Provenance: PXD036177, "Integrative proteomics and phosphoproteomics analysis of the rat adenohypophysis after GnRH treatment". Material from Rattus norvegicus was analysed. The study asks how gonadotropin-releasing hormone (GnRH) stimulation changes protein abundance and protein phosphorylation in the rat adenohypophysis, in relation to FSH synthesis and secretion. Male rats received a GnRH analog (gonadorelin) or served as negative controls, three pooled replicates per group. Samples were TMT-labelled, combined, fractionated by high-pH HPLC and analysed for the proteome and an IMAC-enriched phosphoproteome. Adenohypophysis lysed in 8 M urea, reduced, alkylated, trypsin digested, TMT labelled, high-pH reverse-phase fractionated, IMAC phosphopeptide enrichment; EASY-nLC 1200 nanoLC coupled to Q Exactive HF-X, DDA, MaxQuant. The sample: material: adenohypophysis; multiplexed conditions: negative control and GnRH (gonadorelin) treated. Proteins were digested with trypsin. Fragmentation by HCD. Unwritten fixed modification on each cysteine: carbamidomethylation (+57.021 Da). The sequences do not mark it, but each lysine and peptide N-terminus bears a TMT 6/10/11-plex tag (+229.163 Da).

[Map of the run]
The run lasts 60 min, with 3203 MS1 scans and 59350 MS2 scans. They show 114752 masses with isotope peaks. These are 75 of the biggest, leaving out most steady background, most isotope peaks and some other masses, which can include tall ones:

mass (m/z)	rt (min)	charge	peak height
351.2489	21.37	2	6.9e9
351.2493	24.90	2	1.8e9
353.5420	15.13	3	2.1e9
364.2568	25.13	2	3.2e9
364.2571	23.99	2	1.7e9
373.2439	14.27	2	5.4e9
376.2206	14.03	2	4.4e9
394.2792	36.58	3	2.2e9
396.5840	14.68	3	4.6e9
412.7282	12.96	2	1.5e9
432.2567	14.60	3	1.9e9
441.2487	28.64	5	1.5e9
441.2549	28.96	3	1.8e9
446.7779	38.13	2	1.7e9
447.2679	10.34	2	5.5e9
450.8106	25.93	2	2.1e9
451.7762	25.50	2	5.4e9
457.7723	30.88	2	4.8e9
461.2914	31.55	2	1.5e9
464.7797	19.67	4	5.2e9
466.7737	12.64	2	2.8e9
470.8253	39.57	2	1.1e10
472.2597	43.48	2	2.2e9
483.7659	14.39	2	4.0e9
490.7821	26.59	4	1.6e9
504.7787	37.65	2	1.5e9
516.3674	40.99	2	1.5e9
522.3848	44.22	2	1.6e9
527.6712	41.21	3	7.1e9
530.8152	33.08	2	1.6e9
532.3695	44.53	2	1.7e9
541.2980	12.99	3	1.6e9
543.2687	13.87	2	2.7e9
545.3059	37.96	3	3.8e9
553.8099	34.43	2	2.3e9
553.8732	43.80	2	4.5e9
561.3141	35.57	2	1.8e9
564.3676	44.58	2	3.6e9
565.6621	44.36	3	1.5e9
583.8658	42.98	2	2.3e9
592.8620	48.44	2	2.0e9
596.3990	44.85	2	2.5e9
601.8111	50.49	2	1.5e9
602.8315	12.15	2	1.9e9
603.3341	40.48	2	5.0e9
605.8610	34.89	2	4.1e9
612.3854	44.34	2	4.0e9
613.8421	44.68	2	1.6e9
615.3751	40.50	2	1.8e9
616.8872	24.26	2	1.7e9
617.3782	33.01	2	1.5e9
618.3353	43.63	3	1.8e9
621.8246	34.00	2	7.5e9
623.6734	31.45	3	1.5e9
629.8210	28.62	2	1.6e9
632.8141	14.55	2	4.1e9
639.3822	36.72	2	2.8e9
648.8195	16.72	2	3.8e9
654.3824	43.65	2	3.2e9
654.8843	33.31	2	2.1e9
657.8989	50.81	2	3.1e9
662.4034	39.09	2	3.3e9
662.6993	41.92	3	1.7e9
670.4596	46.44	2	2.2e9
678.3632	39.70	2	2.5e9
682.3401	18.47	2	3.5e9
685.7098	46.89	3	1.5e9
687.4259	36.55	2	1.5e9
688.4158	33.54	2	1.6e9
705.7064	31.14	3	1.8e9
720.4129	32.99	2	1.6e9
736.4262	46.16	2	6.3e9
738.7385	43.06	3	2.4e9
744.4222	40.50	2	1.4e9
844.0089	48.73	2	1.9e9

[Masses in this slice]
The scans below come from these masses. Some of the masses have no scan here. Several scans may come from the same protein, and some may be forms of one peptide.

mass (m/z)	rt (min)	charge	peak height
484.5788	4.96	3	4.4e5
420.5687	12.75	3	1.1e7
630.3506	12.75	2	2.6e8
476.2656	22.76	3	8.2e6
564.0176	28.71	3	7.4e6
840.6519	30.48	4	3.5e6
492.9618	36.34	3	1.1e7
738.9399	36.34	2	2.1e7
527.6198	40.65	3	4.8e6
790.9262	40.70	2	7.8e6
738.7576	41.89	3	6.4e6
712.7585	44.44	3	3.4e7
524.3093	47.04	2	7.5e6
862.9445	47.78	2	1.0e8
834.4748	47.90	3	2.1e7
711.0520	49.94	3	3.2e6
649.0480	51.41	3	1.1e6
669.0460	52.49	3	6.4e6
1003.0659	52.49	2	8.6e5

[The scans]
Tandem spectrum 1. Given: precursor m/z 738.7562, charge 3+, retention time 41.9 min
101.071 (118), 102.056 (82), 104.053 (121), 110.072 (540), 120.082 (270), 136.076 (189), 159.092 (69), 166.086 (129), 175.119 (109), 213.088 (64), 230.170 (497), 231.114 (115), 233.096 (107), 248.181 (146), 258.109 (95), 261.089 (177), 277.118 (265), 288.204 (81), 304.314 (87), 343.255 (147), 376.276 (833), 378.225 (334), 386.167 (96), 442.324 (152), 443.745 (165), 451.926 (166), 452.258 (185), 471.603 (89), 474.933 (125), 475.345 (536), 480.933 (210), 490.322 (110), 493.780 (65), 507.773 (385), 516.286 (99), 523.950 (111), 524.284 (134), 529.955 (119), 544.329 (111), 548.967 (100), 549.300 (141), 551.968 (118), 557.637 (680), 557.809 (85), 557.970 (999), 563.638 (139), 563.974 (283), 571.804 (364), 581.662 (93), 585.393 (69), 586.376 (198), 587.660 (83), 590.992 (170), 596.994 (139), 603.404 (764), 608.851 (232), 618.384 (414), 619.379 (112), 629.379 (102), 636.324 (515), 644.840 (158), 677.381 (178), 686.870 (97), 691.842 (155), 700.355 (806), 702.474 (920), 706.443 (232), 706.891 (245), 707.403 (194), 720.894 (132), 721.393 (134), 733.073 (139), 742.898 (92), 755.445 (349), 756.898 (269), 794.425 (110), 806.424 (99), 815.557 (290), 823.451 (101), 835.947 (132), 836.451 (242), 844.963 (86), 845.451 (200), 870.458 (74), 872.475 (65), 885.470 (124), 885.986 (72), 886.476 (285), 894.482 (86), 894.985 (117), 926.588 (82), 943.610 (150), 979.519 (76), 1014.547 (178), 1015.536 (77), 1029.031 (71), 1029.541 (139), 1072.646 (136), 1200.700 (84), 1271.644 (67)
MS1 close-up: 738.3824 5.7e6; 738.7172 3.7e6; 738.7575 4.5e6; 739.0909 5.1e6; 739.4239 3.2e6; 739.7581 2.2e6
Peak annotations: 376.28 [y1+] | 475.35 [y2+] | 603.40 [y3+] | 702.47 [y4+] | 815.56 [y5+] | 943.61 [y6+] | 490.32 [b2+] | 618.38 [b3+] | 755.45 [b4+] | 378.23 [b4++] | 886.48 [b5+] | 443.75 [b5++] | 1014.55 [b6+] | 507.77 [b6++] | 571.80 [b7++] | 1271.64 [b8+] | 636.32 [b8++] | 700.36 [b9++] | 756.90 [b10++] | 806.42 [b11++] | 870.46 [b12++] | 585.39 [y3-H2O+] | 586.38 [y3-NH3+] | 926.59 [y6-NH3+] | 691.84 [b9-NH3++] | 733.07 [p-NH3+++] | 258.11 [QE internal] | 386.17 [QQE internal] | 101.07 [immonium Q] | 102.06 [immonium E] | 104.05 [immonium M] | 110.07 [immonium H] | 120.08 [immonium F] | 230.17 [whole tag]
What it could be:
1) FLQHMQQEQIVQVK	98%

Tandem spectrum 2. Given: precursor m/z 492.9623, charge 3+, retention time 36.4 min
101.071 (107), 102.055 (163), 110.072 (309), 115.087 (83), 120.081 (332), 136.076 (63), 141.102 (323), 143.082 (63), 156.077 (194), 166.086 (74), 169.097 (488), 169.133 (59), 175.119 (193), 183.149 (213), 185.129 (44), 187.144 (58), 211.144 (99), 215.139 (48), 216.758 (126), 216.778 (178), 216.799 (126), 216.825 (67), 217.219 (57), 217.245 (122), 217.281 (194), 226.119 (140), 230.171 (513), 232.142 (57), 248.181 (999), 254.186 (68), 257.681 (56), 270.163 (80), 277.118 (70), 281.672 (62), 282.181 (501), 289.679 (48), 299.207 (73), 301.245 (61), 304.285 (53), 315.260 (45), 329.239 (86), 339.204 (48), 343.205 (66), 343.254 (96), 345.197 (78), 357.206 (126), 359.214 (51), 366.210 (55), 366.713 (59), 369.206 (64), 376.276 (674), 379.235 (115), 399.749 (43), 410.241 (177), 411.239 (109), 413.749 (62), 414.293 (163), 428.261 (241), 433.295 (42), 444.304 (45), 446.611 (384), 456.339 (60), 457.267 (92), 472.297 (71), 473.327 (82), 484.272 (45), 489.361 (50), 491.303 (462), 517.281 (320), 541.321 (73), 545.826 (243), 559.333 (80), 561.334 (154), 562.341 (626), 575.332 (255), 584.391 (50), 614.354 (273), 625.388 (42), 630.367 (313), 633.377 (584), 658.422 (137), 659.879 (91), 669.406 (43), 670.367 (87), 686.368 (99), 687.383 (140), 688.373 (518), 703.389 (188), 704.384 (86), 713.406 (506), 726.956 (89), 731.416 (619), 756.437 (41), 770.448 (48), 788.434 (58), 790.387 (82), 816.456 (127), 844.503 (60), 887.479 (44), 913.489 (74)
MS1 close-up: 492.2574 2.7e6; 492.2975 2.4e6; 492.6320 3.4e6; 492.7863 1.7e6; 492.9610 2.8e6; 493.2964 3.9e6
Peak annotations: 376.28 [y1+] | 491.30 [y2+] | 562.34 [y3+] | 281.67 [y3++] | 633.38 [y4+] | 345.20 [b1+] | 517.28 [b3+] | 630.37 [b4+] | 731.42 [b5+] | 844.50 [b6+] | 713.41 [b5-H2O+] | 230.17 [whole tag]
What it could be:
1) DTALTIAADK	99%

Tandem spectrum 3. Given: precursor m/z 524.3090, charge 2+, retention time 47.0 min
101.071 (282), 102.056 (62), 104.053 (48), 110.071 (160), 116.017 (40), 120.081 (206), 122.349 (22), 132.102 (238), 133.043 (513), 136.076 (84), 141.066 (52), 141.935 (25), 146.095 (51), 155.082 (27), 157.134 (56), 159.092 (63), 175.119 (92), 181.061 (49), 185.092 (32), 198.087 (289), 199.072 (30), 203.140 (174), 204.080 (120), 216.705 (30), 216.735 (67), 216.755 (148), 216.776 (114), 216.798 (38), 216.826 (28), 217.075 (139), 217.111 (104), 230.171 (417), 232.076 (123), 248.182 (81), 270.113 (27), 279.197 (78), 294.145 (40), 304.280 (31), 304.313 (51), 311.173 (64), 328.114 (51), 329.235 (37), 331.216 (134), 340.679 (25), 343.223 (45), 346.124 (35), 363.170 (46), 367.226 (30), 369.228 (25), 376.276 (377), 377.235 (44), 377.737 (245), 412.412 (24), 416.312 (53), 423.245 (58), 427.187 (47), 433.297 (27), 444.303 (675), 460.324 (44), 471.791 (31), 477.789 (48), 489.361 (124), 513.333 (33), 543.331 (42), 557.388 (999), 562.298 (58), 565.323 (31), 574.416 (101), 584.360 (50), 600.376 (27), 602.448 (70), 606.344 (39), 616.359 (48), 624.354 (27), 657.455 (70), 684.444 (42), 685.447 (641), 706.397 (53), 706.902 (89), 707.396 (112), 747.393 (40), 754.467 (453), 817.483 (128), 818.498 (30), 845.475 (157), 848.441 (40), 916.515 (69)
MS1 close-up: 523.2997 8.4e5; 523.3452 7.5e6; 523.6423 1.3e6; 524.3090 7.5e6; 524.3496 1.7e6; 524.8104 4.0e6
Peak annotations: 132.10 [y1+] | 203.14 [y2+] | 363.17 [y3+] | 331.22 [b1+] | 444.30 [b2+] | 557.39 [b3+] | 685.45 [b4+] | 845.48 [b5+] | 916.52 [b6+] | 416.31 [a2+] | 657.46 [a4+] | 817.48 [a5+] | 101.07 [immonium Q] | 133.04 [immonium C(cam)] | 230.17 [whole tag]
What it could be:
1) TILQCAL	98%

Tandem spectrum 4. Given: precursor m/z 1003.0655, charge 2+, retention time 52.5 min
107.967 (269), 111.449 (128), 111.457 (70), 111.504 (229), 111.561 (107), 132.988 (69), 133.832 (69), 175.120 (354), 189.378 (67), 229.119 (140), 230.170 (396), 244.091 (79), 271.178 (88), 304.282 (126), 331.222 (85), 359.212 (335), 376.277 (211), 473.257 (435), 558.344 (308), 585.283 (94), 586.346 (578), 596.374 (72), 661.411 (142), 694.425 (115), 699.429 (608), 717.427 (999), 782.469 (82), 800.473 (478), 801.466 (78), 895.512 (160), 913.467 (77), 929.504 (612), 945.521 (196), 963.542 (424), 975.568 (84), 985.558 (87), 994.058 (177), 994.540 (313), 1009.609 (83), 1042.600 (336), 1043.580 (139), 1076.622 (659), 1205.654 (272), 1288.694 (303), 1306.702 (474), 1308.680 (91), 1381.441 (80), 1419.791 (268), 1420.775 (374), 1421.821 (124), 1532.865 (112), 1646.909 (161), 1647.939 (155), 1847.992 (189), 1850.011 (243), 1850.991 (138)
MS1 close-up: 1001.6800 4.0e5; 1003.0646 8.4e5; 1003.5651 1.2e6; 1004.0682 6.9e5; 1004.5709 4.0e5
Peak annotations: 175.12 [y1+] | 717.43 [y6+] | 929.50 [y8+] | 1042.60 [y9+] | 1205.65 [y10+] | 1306.70 [y11+] | 1419.79 [y12+] | 1532.87 [y13+] | 1646.91 [y14+] | 359.21 [b1+] | 473.26 [b2+] | 586.35 [b3+] | 699.43 [b4+] | 800.47 [b5+] | 963.54 [b6+] | 1076.62 [b7+] | 1288.69 [b9+] | 271.18 [y2-NH3+] | 782.47 [b5-H2O+] | 945.52 [b6-H2O+] | 331.22 [a1+] | 558.34 [a3+] | 994.06 [p-H2O++] | 994.54 [p-NH3++] | 230.17 [whole tag]
What it could be:
1) ENLLTYLPDSLTQLR	99%

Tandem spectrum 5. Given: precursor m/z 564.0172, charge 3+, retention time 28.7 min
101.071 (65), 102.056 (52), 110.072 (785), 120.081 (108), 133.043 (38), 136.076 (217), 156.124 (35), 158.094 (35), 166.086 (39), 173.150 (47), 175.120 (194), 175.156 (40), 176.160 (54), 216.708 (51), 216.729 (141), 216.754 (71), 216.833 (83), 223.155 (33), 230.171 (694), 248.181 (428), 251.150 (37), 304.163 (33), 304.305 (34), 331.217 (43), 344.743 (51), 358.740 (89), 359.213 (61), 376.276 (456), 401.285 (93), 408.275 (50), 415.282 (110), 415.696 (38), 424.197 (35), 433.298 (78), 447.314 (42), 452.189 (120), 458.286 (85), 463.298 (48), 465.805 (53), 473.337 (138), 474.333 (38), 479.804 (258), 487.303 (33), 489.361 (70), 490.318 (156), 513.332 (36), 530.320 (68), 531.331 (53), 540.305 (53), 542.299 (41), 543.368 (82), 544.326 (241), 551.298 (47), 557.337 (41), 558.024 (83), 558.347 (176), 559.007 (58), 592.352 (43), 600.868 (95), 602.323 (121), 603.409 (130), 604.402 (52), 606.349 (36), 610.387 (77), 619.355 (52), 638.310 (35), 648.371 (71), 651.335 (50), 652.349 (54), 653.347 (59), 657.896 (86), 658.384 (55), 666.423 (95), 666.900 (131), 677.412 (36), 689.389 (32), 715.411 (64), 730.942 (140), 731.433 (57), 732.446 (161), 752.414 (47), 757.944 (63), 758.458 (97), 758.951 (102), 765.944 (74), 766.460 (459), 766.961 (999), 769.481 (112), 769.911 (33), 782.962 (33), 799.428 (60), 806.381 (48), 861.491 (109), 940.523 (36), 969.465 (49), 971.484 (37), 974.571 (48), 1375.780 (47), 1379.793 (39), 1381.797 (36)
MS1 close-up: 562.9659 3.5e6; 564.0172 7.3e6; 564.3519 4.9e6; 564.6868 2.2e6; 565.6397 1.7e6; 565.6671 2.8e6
Peak annotations: 376.28 [y1+] | 490.32 [y2+] | 603.41 [y3+] | 732.45 [y4+] | 861.49 [y5+] | 974.57 [y6+] | 666.42 [y7++] | 359.21 [b1+] | 358.74 [b2++] | 415.28 [b3++] | 479.80 [b4++] | 544.33 [b5++] | 600.87 [b6++] | 657.90 [b7++] | 715.41 [y4-NH3+] | 592.35 [b6-NH3++] | 331.22 [a1+] | 558.02 [p-H2O+++] | 558.35 [p-NH3+++] | 102.06 [immonium E] | 230.17 [whole tag]
What it could be:
1) EKIEELNK	99%

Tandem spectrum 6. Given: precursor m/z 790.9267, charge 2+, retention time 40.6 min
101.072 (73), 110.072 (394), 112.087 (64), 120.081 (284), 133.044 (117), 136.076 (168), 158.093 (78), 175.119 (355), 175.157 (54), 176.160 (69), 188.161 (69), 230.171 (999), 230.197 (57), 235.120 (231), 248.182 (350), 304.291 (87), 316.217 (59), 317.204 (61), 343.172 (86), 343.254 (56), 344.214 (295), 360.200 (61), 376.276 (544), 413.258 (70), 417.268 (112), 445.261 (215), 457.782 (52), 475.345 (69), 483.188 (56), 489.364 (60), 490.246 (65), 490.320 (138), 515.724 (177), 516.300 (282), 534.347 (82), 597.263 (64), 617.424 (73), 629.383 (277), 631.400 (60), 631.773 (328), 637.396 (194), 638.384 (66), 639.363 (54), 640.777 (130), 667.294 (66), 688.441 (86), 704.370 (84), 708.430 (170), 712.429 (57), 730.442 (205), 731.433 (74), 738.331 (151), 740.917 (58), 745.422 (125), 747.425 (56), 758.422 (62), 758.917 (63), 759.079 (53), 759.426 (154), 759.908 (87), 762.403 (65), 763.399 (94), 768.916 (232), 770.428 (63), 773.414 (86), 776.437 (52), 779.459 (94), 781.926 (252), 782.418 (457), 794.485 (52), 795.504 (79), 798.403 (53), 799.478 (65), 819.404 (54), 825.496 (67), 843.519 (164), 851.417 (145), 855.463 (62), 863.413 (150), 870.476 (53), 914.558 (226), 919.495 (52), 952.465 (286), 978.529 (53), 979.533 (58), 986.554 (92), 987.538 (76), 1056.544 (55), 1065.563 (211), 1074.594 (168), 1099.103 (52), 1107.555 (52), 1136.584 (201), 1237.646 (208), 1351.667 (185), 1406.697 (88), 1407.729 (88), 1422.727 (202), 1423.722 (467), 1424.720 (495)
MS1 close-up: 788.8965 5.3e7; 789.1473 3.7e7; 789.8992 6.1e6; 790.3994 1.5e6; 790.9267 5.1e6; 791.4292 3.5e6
Peak annotations: 175.12 [y1+] | 360.20 [y3+] | 667.29 [y5+] | 738.33 [y6+] | 851.42 [y7+] | 952.47 [y8+] | 1065.56 [y9+] | 1136.58 [y10+] | 1237.65 [y11+] | 344.21 [b1+] | 445.26 [b2+] | 516.30 [b3+] | 629.38 [b4+] | 730.44 [b5+] | 843.52 [b6+] | 914.56 [b7+] | 1074.59 [b8+] | 158.09 [y1-NH3+] | 343.17 [y3-NH3+] | 490.25 [y4-NH3+] | 712.43 [b5-H2O+] | 825.50 [b6-H2O+] | 316.22 [a1+] | 417.27 [a2+] | 781.93 [p-H2O++] | 782.42 [p-NH3++] | 101.07 [immonium Q] | 112.09 [immonium R-NH3] | 120.08 [immonium F] | 133.04 [immonium C(cam)] | 230.17 [whole tag]
What it could be:
1) NTALTLACFQGR	99%

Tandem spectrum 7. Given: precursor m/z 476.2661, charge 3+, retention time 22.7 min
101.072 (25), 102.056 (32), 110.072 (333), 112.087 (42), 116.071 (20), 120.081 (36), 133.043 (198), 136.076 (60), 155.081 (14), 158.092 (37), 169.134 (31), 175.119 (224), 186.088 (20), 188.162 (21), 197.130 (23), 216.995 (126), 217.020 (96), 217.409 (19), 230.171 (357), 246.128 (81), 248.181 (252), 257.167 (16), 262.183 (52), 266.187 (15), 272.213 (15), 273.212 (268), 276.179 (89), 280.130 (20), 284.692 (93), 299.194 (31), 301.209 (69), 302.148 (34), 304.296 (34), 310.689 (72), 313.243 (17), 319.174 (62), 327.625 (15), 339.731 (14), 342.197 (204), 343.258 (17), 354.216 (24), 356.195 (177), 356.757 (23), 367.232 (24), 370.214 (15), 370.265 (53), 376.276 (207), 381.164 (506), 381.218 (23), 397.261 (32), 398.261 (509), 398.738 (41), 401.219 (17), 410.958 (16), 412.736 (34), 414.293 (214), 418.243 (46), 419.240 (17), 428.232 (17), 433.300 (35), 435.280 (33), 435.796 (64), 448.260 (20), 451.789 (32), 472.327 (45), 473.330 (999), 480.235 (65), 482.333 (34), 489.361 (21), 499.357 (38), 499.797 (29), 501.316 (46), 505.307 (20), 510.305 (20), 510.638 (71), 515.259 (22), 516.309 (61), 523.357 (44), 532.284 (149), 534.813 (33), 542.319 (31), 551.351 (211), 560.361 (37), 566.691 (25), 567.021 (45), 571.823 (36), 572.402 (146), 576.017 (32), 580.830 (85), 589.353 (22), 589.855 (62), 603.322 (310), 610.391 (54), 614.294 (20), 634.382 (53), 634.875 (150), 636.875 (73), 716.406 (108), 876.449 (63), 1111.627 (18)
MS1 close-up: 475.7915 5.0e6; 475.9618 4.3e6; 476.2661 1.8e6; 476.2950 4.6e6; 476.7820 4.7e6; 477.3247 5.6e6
Peak annotations: 175.12 [y1+] | 319.17 [y3+] | 418.24 [y4+] | 532.28 [y5+] | 603.32 [y6+] | 716.41 [y7+] | 876.45 [y8+] | 301.21 [b1+] | 414.29 [b2+] | 551.35 [b3+] | 276.18 [b3++] | 356.20 [b4++] | 412.74 [b5++] | 448.26 [b6++] | 158.09 [y1-NH3+] | 302.15 [y3-NH3+] | 401.22 [y4-NH3+] | 515.26 [y5-NH3+] | 273.21 [a1+] | 523.36 [a3+] | 110.07 [immonium H] | 112.09 [immonium R-NH3] | 133.04 [immonium C(cam)] | 230.17 [whole tag]
What it could be:
1) ALHCIANVGSR	99%

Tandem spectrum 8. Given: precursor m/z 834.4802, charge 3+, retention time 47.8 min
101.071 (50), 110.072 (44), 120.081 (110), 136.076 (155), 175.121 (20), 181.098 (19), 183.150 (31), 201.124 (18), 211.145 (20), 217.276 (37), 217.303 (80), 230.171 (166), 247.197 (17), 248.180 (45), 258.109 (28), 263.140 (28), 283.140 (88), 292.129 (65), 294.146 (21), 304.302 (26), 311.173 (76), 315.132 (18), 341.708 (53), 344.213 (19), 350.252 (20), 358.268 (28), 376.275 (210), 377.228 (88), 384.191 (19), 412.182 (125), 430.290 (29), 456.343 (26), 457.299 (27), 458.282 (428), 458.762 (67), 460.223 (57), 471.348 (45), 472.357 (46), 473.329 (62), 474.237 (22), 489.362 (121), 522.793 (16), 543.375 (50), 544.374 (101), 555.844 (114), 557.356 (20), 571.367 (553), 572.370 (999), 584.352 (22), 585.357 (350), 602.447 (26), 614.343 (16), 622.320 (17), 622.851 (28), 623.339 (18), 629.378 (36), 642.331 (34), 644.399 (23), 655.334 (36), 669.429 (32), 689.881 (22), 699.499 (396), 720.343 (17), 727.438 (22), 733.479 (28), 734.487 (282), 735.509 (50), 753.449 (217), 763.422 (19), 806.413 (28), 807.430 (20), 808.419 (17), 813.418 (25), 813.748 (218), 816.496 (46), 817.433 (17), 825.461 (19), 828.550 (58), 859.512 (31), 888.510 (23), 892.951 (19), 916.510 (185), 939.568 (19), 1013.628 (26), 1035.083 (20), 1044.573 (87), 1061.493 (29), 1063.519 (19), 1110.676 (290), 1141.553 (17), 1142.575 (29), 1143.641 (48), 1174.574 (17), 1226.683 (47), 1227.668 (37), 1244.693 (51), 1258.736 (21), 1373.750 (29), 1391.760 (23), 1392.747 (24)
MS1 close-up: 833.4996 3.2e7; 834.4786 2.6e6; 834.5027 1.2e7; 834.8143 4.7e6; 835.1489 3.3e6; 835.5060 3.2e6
Peak annotations: 376.28 [y1+] | 489.36 [y2+] | 602.45 [y3+] | 699.50 [y4+] | 350.25 [y4++] | 828.55 [y5+] | 1013.63 [y7+] | 1110.68 [y8+] | 555.84 [y8++] | 629.38 [y9++] | 344.21 [b1+] | 457.30 [b2+] | 585.36 [b3+] | 753.45 [b5+] | 916.51 [b6+] | 1044.57 [b7+] | 1143.64 [b8+] | 1244.69 [b9+] | 1391.76 [b10+] | 358.27 [y1-H2O+] | 471.35 [y2-H2O+] | 939.57 [y6-NH3+] | 1226.68 [b9-H2O+] | 1227.67 [b9-NH3+] | 1373.75 [b10-H2O+] | 557.36 [a3+] | 283.14 [PGQ internal] | 315.13 [GQE internal] | 412.18 [PGQE internal] | 460.22 [QPAY internal] | 622.32 [PGQEPI internal] | 101.07 [immonium Q] | 120.08 [immonium F] | 136.08 [immonium Y] | 230.17 [whole tag]
What it could be:
1) NLQPAYQVTFPGQEPIIK	99%

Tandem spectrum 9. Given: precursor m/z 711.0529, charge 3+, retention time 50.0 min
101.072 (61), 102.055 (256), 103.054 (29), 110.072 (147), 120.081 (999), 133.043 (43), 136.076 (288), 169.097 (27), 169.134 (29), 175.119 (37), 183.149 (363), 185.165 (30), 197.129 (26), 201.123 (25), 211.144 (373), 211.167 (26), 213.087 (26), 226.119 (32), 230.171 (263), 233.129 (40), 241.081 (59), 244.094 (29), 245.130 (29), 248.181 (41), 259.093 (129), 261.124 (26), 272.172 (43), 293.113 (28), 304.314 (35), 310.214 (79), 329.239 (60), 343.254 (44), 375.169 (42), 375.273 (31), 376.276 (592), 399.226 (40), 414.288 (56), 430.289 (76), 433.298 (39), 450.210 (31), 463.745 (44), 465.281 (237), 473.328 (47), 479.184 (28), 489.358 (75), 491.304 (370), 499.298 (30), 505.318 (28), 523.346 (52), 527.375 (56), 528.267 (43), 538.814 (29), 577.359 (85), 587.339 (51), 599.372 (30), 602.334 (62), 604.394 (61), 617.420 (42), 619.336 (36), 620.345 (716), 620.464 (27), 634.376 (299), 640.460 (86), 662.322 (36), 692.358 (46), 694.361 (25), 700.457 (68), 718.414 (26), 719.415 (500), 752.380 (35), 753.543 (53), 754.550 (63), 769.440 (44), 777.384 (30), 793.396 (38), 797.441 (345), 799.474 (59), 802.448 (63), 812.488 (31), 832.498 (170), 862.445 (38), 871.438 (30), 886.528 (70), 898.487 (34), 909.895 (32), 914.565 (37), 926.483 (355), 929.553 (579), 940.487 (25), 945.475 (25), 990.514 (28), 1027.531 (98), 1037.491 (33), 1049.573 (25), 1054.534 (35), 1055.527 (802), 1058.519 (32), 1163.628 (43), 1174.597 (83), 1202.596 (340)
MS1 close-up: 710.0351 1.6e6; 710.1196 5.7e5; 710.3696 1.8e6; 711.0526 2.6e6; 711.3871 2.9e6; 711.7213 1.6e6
Peak annotations: 376.28 [y1+] | 491.30 [y2+] | 620.35 [y3+] | 719.42 [y4+] | 832.50 [y5+] | 929.55 [y6+] | 465.28 [y6++] | 538.81 [y7++] | 329.24 [b1+] | 430.29 [b2+] | 577.36 [b3+] | 634.38 [b4+] | 797.44 [b5+] | 926.48 [b6+] | 1055.53 [b7+] | 1202.60 [b8+] | 602.33 [y3-H2O+] | 898.49 [a6+] | 1027.53 [a7+] | 1174.60 [a8+] | 183.15 [PL-CO internal] | 211.14 [PL internal] | 241.08 [EE-H2O internal] | 245.13 [FP internal] | 259.09 [EE internal] | 293.11 [YE internal] | 310.21 [PLV internal] | 102.06 [immonium E] | 120.08 [immonium F] | 136.08 [immonium Y] | 230.17 [whole tag]
What it could be:
1) VTFGYEEFPLVEDK	99%

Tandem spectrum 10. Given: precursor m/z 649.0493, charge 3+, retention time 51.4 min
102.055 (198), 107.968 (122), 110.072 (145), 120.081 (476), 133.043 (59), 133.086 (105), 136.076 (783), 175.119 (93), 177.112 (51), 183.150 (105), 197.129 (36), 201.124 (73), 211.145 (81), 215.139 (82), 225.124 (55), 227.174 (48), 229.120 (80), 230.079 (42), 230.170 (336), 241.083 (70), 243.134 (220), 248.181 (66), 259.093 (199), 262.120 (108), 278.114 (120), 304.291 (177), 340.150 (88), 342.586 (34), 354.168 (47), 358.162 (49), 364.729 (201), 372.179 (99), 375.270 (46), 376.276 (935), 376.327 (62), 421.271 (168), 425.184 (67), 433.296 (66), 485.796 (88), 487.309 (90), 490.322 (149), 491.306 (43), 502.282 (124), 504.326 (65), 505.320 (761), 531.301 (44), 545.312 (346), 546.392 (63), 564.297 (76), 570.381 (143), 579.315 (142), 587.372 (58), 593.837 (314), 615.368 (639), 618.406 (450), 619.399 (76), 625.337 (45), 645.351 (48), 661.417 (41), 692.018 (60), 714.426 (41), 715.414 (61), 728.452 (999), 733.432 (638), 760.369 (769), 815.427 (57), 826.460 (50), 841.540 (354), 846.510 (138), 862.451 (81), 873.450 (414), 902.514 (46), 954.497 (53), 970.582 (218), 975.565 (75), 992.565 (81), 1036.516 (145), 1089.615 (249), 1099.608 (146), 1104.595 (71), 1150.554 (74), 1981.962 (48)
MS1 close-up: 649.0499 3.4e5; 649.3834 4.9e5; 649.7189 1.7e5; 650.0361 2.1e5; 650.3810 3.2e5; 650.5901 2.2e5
Peak annotations: 376.28 [y1+] | 505.32 [y2+] | 618.41 [y3+] | 733.43 [y4+] | 846.51 [y5+] | 975.57 [y6+] | 1104.60 [y7+] | 502.28 [b3+] | 615.37 [b4+] | 728.45 [b5+] | 841.54 [b6+] | 970.58 [b7+] | 1099.61 [b8+] | 487.31 [y2-H2O+] | 715.41 [y4-H2O+] | 587.37 [a4+] | 340.15 [ELD-H2O internal] | 354.17 [LEE-H2O internal] | 358.16 [ELD internal] | 372.18 [LEE internal] | 102.06 [immonium E] | 230.17 [whole tag]
What it could be:
1) NASILLEELDLEK	99%

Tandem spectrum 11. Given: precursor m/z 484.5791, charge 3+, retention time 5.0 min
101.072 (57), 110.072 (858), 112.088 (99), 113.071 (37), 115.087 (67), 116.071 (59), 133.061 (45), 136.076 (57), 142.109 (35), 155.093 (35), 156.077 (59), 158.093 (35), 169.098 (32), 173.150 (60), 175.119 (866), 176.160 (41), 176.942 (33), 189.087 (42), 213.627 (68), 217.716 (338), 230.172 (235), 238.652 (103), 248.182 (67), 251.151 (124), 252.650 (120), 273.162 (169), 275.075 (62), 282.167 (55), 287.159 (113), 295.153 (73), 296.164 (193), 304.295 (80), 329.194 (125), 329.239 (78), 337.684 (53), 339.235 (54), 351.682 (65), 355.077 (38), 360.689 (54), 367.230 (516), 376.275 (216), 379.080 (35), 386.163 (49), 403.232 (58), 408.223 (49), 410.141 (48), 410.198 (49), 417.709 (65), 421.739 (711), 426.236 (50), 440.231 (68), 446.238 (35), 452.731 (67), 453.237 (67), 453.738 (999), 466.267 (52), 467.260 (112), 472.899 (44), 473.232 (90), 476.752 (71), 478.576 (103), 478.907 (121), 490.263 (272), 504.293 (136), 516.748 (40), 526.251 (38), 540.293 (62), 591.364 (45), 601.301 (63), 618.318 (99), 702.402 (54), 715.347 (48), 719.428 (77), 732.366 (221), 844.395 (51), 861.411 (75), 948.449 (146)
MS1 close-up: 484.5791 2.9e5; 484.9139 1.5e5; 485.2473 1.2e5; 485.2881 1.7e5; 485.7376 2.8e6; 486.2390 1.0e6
Peak annotations: 175.12 [y1+] | 403.23 [y3+] | 490.26 [y4+] | 618.32 [y5+] | 732.37 [y6+] | 861.41 [y7+] | 948.45 [y8+] | 367.23 [b1+] | 504.29 [b2+] | 252.65 [b2++] | 296.16 [b3++] | 360.69 [b4++] | 417.71 [b5++] | 158.09 [y1-NH3+] | 473.23 [y4-NH3+] | 601.30 [y5-NH3+] | 715.35 [y6-NH3+] | 844.40 [y7-NH3+] | 287.16 [b3-H2O++] | 351.68 [b4-H2O++] | 516.75 [b7-NH3++] | 339.24 [a1+] | 478.58 [p-H2O+++] | 478.91 [p-NH3+++] | 101.07 [immonium Q] | 110.07 [immonium H] | 112.09 [immonium R-NH3] | 230.17 [whole tag]
What it could be:
1) HHSENQSLDR	99%

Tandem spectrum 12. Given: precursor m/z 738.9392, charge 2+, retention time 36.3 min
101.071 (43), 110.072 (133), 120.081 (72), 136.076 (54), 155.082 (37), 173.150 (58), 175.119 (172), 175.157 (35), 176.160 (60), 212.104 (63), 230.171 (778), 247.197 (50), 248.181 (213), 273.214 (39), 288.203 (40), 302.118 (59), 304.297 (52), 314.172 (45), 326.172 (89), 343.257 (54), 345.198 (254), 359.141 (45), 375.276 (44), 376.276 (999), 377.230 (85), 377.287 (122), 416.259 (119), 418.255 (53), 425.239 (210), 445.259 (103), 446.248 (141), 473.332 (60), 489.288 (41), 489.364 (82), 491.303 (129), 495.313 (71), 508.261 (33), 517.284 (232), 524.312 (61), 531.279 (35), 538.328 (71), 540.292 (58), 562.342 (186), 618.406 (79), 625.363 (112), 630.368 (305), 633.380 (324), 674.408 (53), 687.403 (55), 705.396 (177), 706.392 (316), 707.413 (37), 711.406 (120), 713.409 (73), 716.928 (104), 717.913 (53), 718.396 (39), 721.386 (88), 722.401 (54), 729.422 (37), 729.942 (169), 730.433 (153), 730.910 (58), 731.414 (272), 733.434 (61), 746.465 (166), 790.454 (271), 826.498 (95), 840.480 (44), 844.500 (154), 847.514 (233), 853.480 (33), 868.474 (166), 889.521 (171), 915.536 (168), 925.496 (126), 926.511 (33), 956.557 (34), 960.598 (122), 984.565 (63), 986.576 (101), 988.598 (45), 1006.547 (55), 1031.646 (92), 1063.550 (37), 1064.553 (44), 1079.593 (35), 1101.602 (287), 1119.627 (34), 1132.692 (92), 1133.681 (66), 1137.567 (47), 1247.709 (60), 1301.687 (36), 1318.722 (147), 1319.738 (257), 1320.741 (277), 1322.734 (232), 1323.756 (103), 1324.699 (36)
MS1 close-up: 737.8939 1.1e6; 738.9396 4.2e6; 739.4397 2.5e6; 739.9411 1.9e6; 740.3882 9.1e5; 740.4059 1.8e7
Same neutral mass as scan 2, at another charge and at about the same time. Shared peaks include that scan's b3+, b4+, b5+, b6+, y1+, y2+, y3+ and y4+.
Peak annotations: 376.28 [y1+] | 491.30 [y2+] | 562.34 [y3+] | 633.38 [y4+] | 746.47 [y5+] | 847.51 [y6+] | 960.60 [y7+] | 1031.65 [y8+] | 1132.69 [y9+] | 345.20 [b1+] | 446.25 [b2+] | 517.28 [b3+] | 630.37 [b4+] | 731.41 [b5+] | 844.50 [b6+] | 915.54 [b7+] | 986.58 [b8+] | 1101.60 [b9+] | 713.41 [b5-H2O+] | 826.50 [b6-H2O+] | 418.26 [a2+] | 489.29 [a3+] | 729.94 [p-H2O++] | 730.43 [p-NH3++] | 230.17 [whole tag]
What it could be:
1) DTALTIAADK	99%

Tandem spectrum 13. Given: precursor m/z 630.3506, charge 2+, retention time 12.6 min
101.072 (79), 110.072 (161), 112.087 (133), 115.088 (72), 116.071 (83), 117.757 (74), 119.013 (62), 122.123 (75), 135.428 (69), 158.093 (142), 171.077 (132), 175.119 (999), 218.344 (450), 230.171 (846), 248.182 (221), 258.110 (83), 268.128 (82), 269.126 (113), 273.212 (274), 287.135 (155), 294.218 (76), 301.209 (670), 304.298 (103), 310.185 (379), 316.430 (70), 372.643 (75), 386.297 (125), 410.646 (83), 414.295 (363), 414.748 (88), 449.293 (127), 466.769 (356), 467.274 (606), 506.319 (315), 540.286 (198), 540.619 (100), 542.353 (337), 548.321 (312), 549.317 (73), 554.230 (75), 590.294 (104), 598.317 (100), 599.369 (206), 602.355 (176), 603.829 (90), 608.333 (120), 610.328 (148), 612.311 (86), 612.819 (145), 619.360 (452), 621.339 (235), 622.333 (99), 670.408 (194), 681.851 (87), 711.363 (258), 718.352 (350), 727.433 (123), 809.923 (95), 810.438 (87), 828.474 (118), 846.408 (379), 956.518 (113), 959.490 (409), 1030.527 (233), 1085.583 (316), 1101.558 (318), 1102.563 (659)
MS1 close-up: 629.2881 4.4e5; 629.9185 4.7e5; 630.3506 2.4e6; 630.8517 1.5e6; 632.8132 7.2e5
Peak annotations: 175.12 [y1+] | 590.29 [y5+] | 718.35 [y7+] | 846.41 [y8+] | 959.49 [y9+] | 301.21 [b1+] | 414.30 [b2+] | 542.35 [b3+] | 599.37 [b4+] | 670.41 [b5+] | 727.43 [b6+] | 828.47 [b7+] | 1085.58 [b9+] | 158.09 [y1-NH3+] | 287.14 [y2-NH3+] | 273.21 [a1+] | 386.30 [a2+] | 621.34 [p-H2O++] | 101.07 [immonium Q] | 112.09 [immonium R-NH3] | 230.17 [whole tag]
What it could be:
1) AIQGAGTQER	99%

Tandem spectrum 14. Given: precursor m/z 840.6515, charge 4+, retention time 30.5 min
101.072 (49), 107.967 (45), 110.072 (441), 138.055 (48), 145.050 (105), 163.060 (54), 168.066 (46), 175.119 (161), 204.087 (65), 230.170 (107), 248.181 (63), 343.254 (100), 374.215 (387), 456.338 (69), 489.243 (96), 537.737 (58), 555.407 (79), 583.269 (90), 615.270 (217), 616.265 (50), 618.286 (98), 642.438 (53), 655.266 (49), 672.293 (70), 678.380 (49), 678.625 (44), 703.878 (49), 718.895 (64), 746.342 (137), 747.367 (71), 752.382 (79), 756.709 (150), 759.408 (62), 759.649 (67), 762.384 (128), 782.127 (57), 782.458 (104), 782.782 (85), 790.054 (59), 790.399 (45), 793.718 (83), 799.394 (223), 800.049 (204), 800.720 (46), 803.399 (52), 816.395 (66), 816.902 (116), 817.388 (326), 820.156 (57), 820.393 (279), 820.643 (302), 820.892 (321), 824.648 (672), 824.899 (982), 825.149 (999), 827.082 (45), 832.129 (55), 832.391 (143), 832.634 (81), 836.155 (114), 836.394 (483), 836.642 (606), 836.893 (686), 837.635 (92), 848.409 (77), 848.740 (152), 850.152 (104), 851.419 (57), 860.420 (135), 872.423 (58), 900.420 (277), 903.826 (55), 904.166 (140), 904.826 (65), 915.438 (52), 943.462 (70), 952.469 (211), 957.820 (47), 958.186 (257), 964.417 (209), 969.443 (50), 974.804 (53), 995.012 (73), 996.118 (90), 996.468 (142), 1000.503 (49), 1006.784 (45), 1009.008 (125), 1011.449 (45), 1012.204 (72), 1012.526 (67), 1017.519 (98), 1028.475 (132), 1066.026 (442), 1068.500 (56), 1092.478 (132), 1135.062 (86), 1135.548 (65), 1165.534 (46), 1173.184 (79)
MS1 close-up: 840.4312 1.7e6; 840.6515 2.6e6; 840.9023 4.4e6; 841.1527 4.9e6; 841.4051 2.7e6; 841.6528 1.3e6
Peak annotations: 175.12 [y1+] | 374.22 [y3+] | 489.24 [y4+] | 618.29 [y5+] | 746.34 [y6+] | 817.39 [y7+] | 964.42 [y8+] | 1092.48 [y9+] | 615.27 [y10++] | 672.29 [y11++] | 343.25 [b1+] | 456.34 [b2+] | 555.41 [b3+] | 642.44 [b4+] | 752.38 [b11++] | 816.90 [b12++] | 860.42 [b13++] | 952.47 [b15++] | 1009.01 [b16++] | 1066.03 [b17++] | 756.71 [b18+++] | 799.39 [b19+++] | 848.41 [b20+++] | 996.12 [b24+++] | 900.42 [y8-CH4SO+] | 1028.48 [y9-CH4SO+] | 537.74 [y9-H2O++] | 1165.53 [y10-CH4SO+] | 583.27 [y10-CH4SO++] | 851.42 [b13-H2O++] | 943.46 [b15-H2O++] | 1000.50 [b16-NH3++] | 824.65 [p-CH4SO++++] | 836.16 [p-H2O++++] | 836.39 [p-NH3++++] | 101.07 [immonium Q] | 110.07 [immonium H] | 230.17 [whole tag] | 824.90 [p-CH4SO++++ 13C] | 825.15 [p-CH4SO++++ 13C2] | 836.64 [p-NH3++++ 13C] | 836.89 [p-NH3++++ 13C2] | 848.74 [b20+++ 13C]
What it could be:
1) LLVSMCQGNRDESPSINHQM(+15.99)AQEDAQR	99%

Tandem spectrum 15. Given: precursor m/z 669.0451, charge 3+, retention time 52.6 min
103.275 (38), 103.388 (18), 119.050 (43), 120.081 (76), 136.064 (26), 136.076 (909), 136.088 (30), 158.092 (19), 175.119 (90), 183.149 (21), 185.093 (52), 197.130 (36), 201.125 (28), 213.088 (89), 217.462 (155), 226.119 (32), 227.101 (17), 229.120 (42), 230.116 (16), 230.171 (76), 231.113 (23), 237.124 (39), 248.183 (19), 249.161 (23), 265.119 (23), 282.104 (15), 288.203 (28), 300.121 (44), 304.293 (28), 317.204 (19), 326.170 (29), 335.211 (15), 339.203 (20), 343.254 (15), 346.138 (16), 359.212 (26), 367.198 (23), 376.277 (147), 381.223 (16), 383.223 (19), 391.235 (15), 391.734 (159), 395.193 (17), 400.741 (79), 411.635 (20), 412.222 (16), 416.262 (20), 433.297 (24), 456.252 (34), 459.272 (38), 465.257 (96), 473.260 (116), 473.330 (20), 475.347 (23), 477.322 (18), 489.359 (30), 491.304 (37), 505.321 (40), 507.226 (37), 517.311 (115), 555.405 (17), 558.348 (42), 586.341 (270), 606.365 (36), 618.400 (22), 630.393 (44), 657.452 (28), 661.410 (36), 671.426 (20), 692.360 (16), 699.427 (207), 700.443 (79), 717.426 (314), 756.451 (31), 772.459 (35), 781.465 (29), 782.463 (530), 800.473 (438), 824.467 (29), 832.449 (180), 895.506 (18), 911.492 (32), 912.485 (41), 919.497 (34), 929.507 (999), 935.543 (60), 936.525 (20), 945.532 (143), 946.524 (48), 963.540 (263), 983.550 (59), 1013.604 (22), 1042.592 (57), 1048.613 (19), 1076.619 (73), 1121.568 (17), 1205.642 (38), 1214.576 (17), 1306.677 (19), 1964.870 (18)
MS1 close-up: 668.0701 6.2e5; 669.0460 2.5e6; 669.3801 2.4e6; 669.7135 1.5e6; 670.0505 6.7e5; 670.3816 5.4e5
Same neutral mass as scan 4, in a different charge state and at about the same time. Shared peaks include that scan's b5+, b6+, b7+, y1+, y6+, y8+, y9+ and y10+.
Peak annotations: 175.12 [y1+] | 288.20 [y2+] | 416.26 [y3+] | 517.31 [y4+] | 630.39 [y5+] | 717.43 [y6+] | 832.45 [y7+] | 929.51 [y8+] | 465.26 [y8++] | 1042.59 [y9+] | 1205.64 [y10+] | 359.21 [b1+] | 473.26 [b2+] | 586.34 [b3+] | 699.43 [b4+] | 800.47 [b5+] | 963.54 [b6+] | 1076.62 [b7+] | 158.09 [y1-NH3+] | 911.49 [y8-H2O+] | 912.49 [y8-NH3+] | 456.25 [y8-H2O++] | 782.46 [b5-H2O+] | 945.53 [b6-H2O+] | 558.35 [a3+] | 671.43 [a4+] | 935.54 [a6+] | 185.09 [PD-CO internal] | 201.13 [SL internal] | 213.09 [PD internal] | 230.12 [TQ internal] | 237.12 [TY-CO internal] | 265.12 [TY internal] | 300.12 [PDS internal] | 326.17 [LPD internal] | 136.08 [immonium Y] | 230.17 [whole tag]
What it could be:
1) ENLLTYLPDSLTQLR	99%

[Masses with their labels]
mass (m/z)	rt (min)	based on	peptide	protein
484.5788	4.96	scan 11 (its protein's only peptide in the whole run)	HHSENQSLDR	Vamp7 (rests on one peptide)
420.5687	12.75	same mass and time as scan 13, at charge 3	AIQGAGTQER	Anxa7
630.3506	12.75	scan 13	AIQGAGTQER	Anxa7
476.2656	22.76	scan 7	ALHCIANVGSR	Ap2a2
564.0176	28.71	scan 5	EKIEELNK	Ankrd17
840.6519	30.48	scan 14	LLVSMCQGNRDESPSINHQM(+15.99)AQEDAQR	Anxa7
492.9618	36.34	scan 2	DTALTIAADK	Ankrd17
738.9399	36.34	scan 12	DTALTIAADK	Ankrd17
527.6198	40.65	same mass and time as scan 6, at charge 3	NTALTLACFQGR	Ankrd17
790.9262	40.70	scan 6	NTALTLACFQGR	Ankrd17
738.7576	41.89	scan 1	FLQHMQQEQIVQVK	Eif2d
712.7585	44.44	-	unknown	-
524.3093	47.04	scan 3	TILQCAL	Anxa7
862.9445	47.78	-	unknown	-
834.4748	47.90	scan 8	NLQPAYQVTFPGQEPIIK	Eif2d
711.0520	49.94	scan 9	VTFGYEEFPLVEDK	Fam111a
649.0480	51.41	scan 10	NASILLEELDLEK	Ankrd17
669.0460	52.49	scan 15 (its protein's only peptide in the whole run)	ENLLTYLPDSLTQLR	Lrrc1 (rests on one peptide)
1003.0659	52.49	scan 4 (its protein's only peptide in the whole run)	ENLLTYLPDSLTQLR	Lrrc1 (rests on one peptide)

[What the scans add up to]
- Scans 1 and 8: 2 peptides of Eukaryotic translation initiation factor 2D (Eif2d, Q5PPG7). These scans cover residues 307-320 and 454-471 of its 570 residues.
- Scans 2, 5, 6, 10 and 12: 4 peptides of Ankyrin repeat domain-containing protein 17 (Ankrd17, A0A8I6AAR9). These scans cover residues 831-838, 1263-1274, 1331-1340 and 1465-1477 of its 2622 residues.
- Scans 3, 13 and 14: 3 peptides of Annexin (Anxa7, F7F6D1). These scans cover residues 278-287, 331-357 and 418-424 of its 497 residues.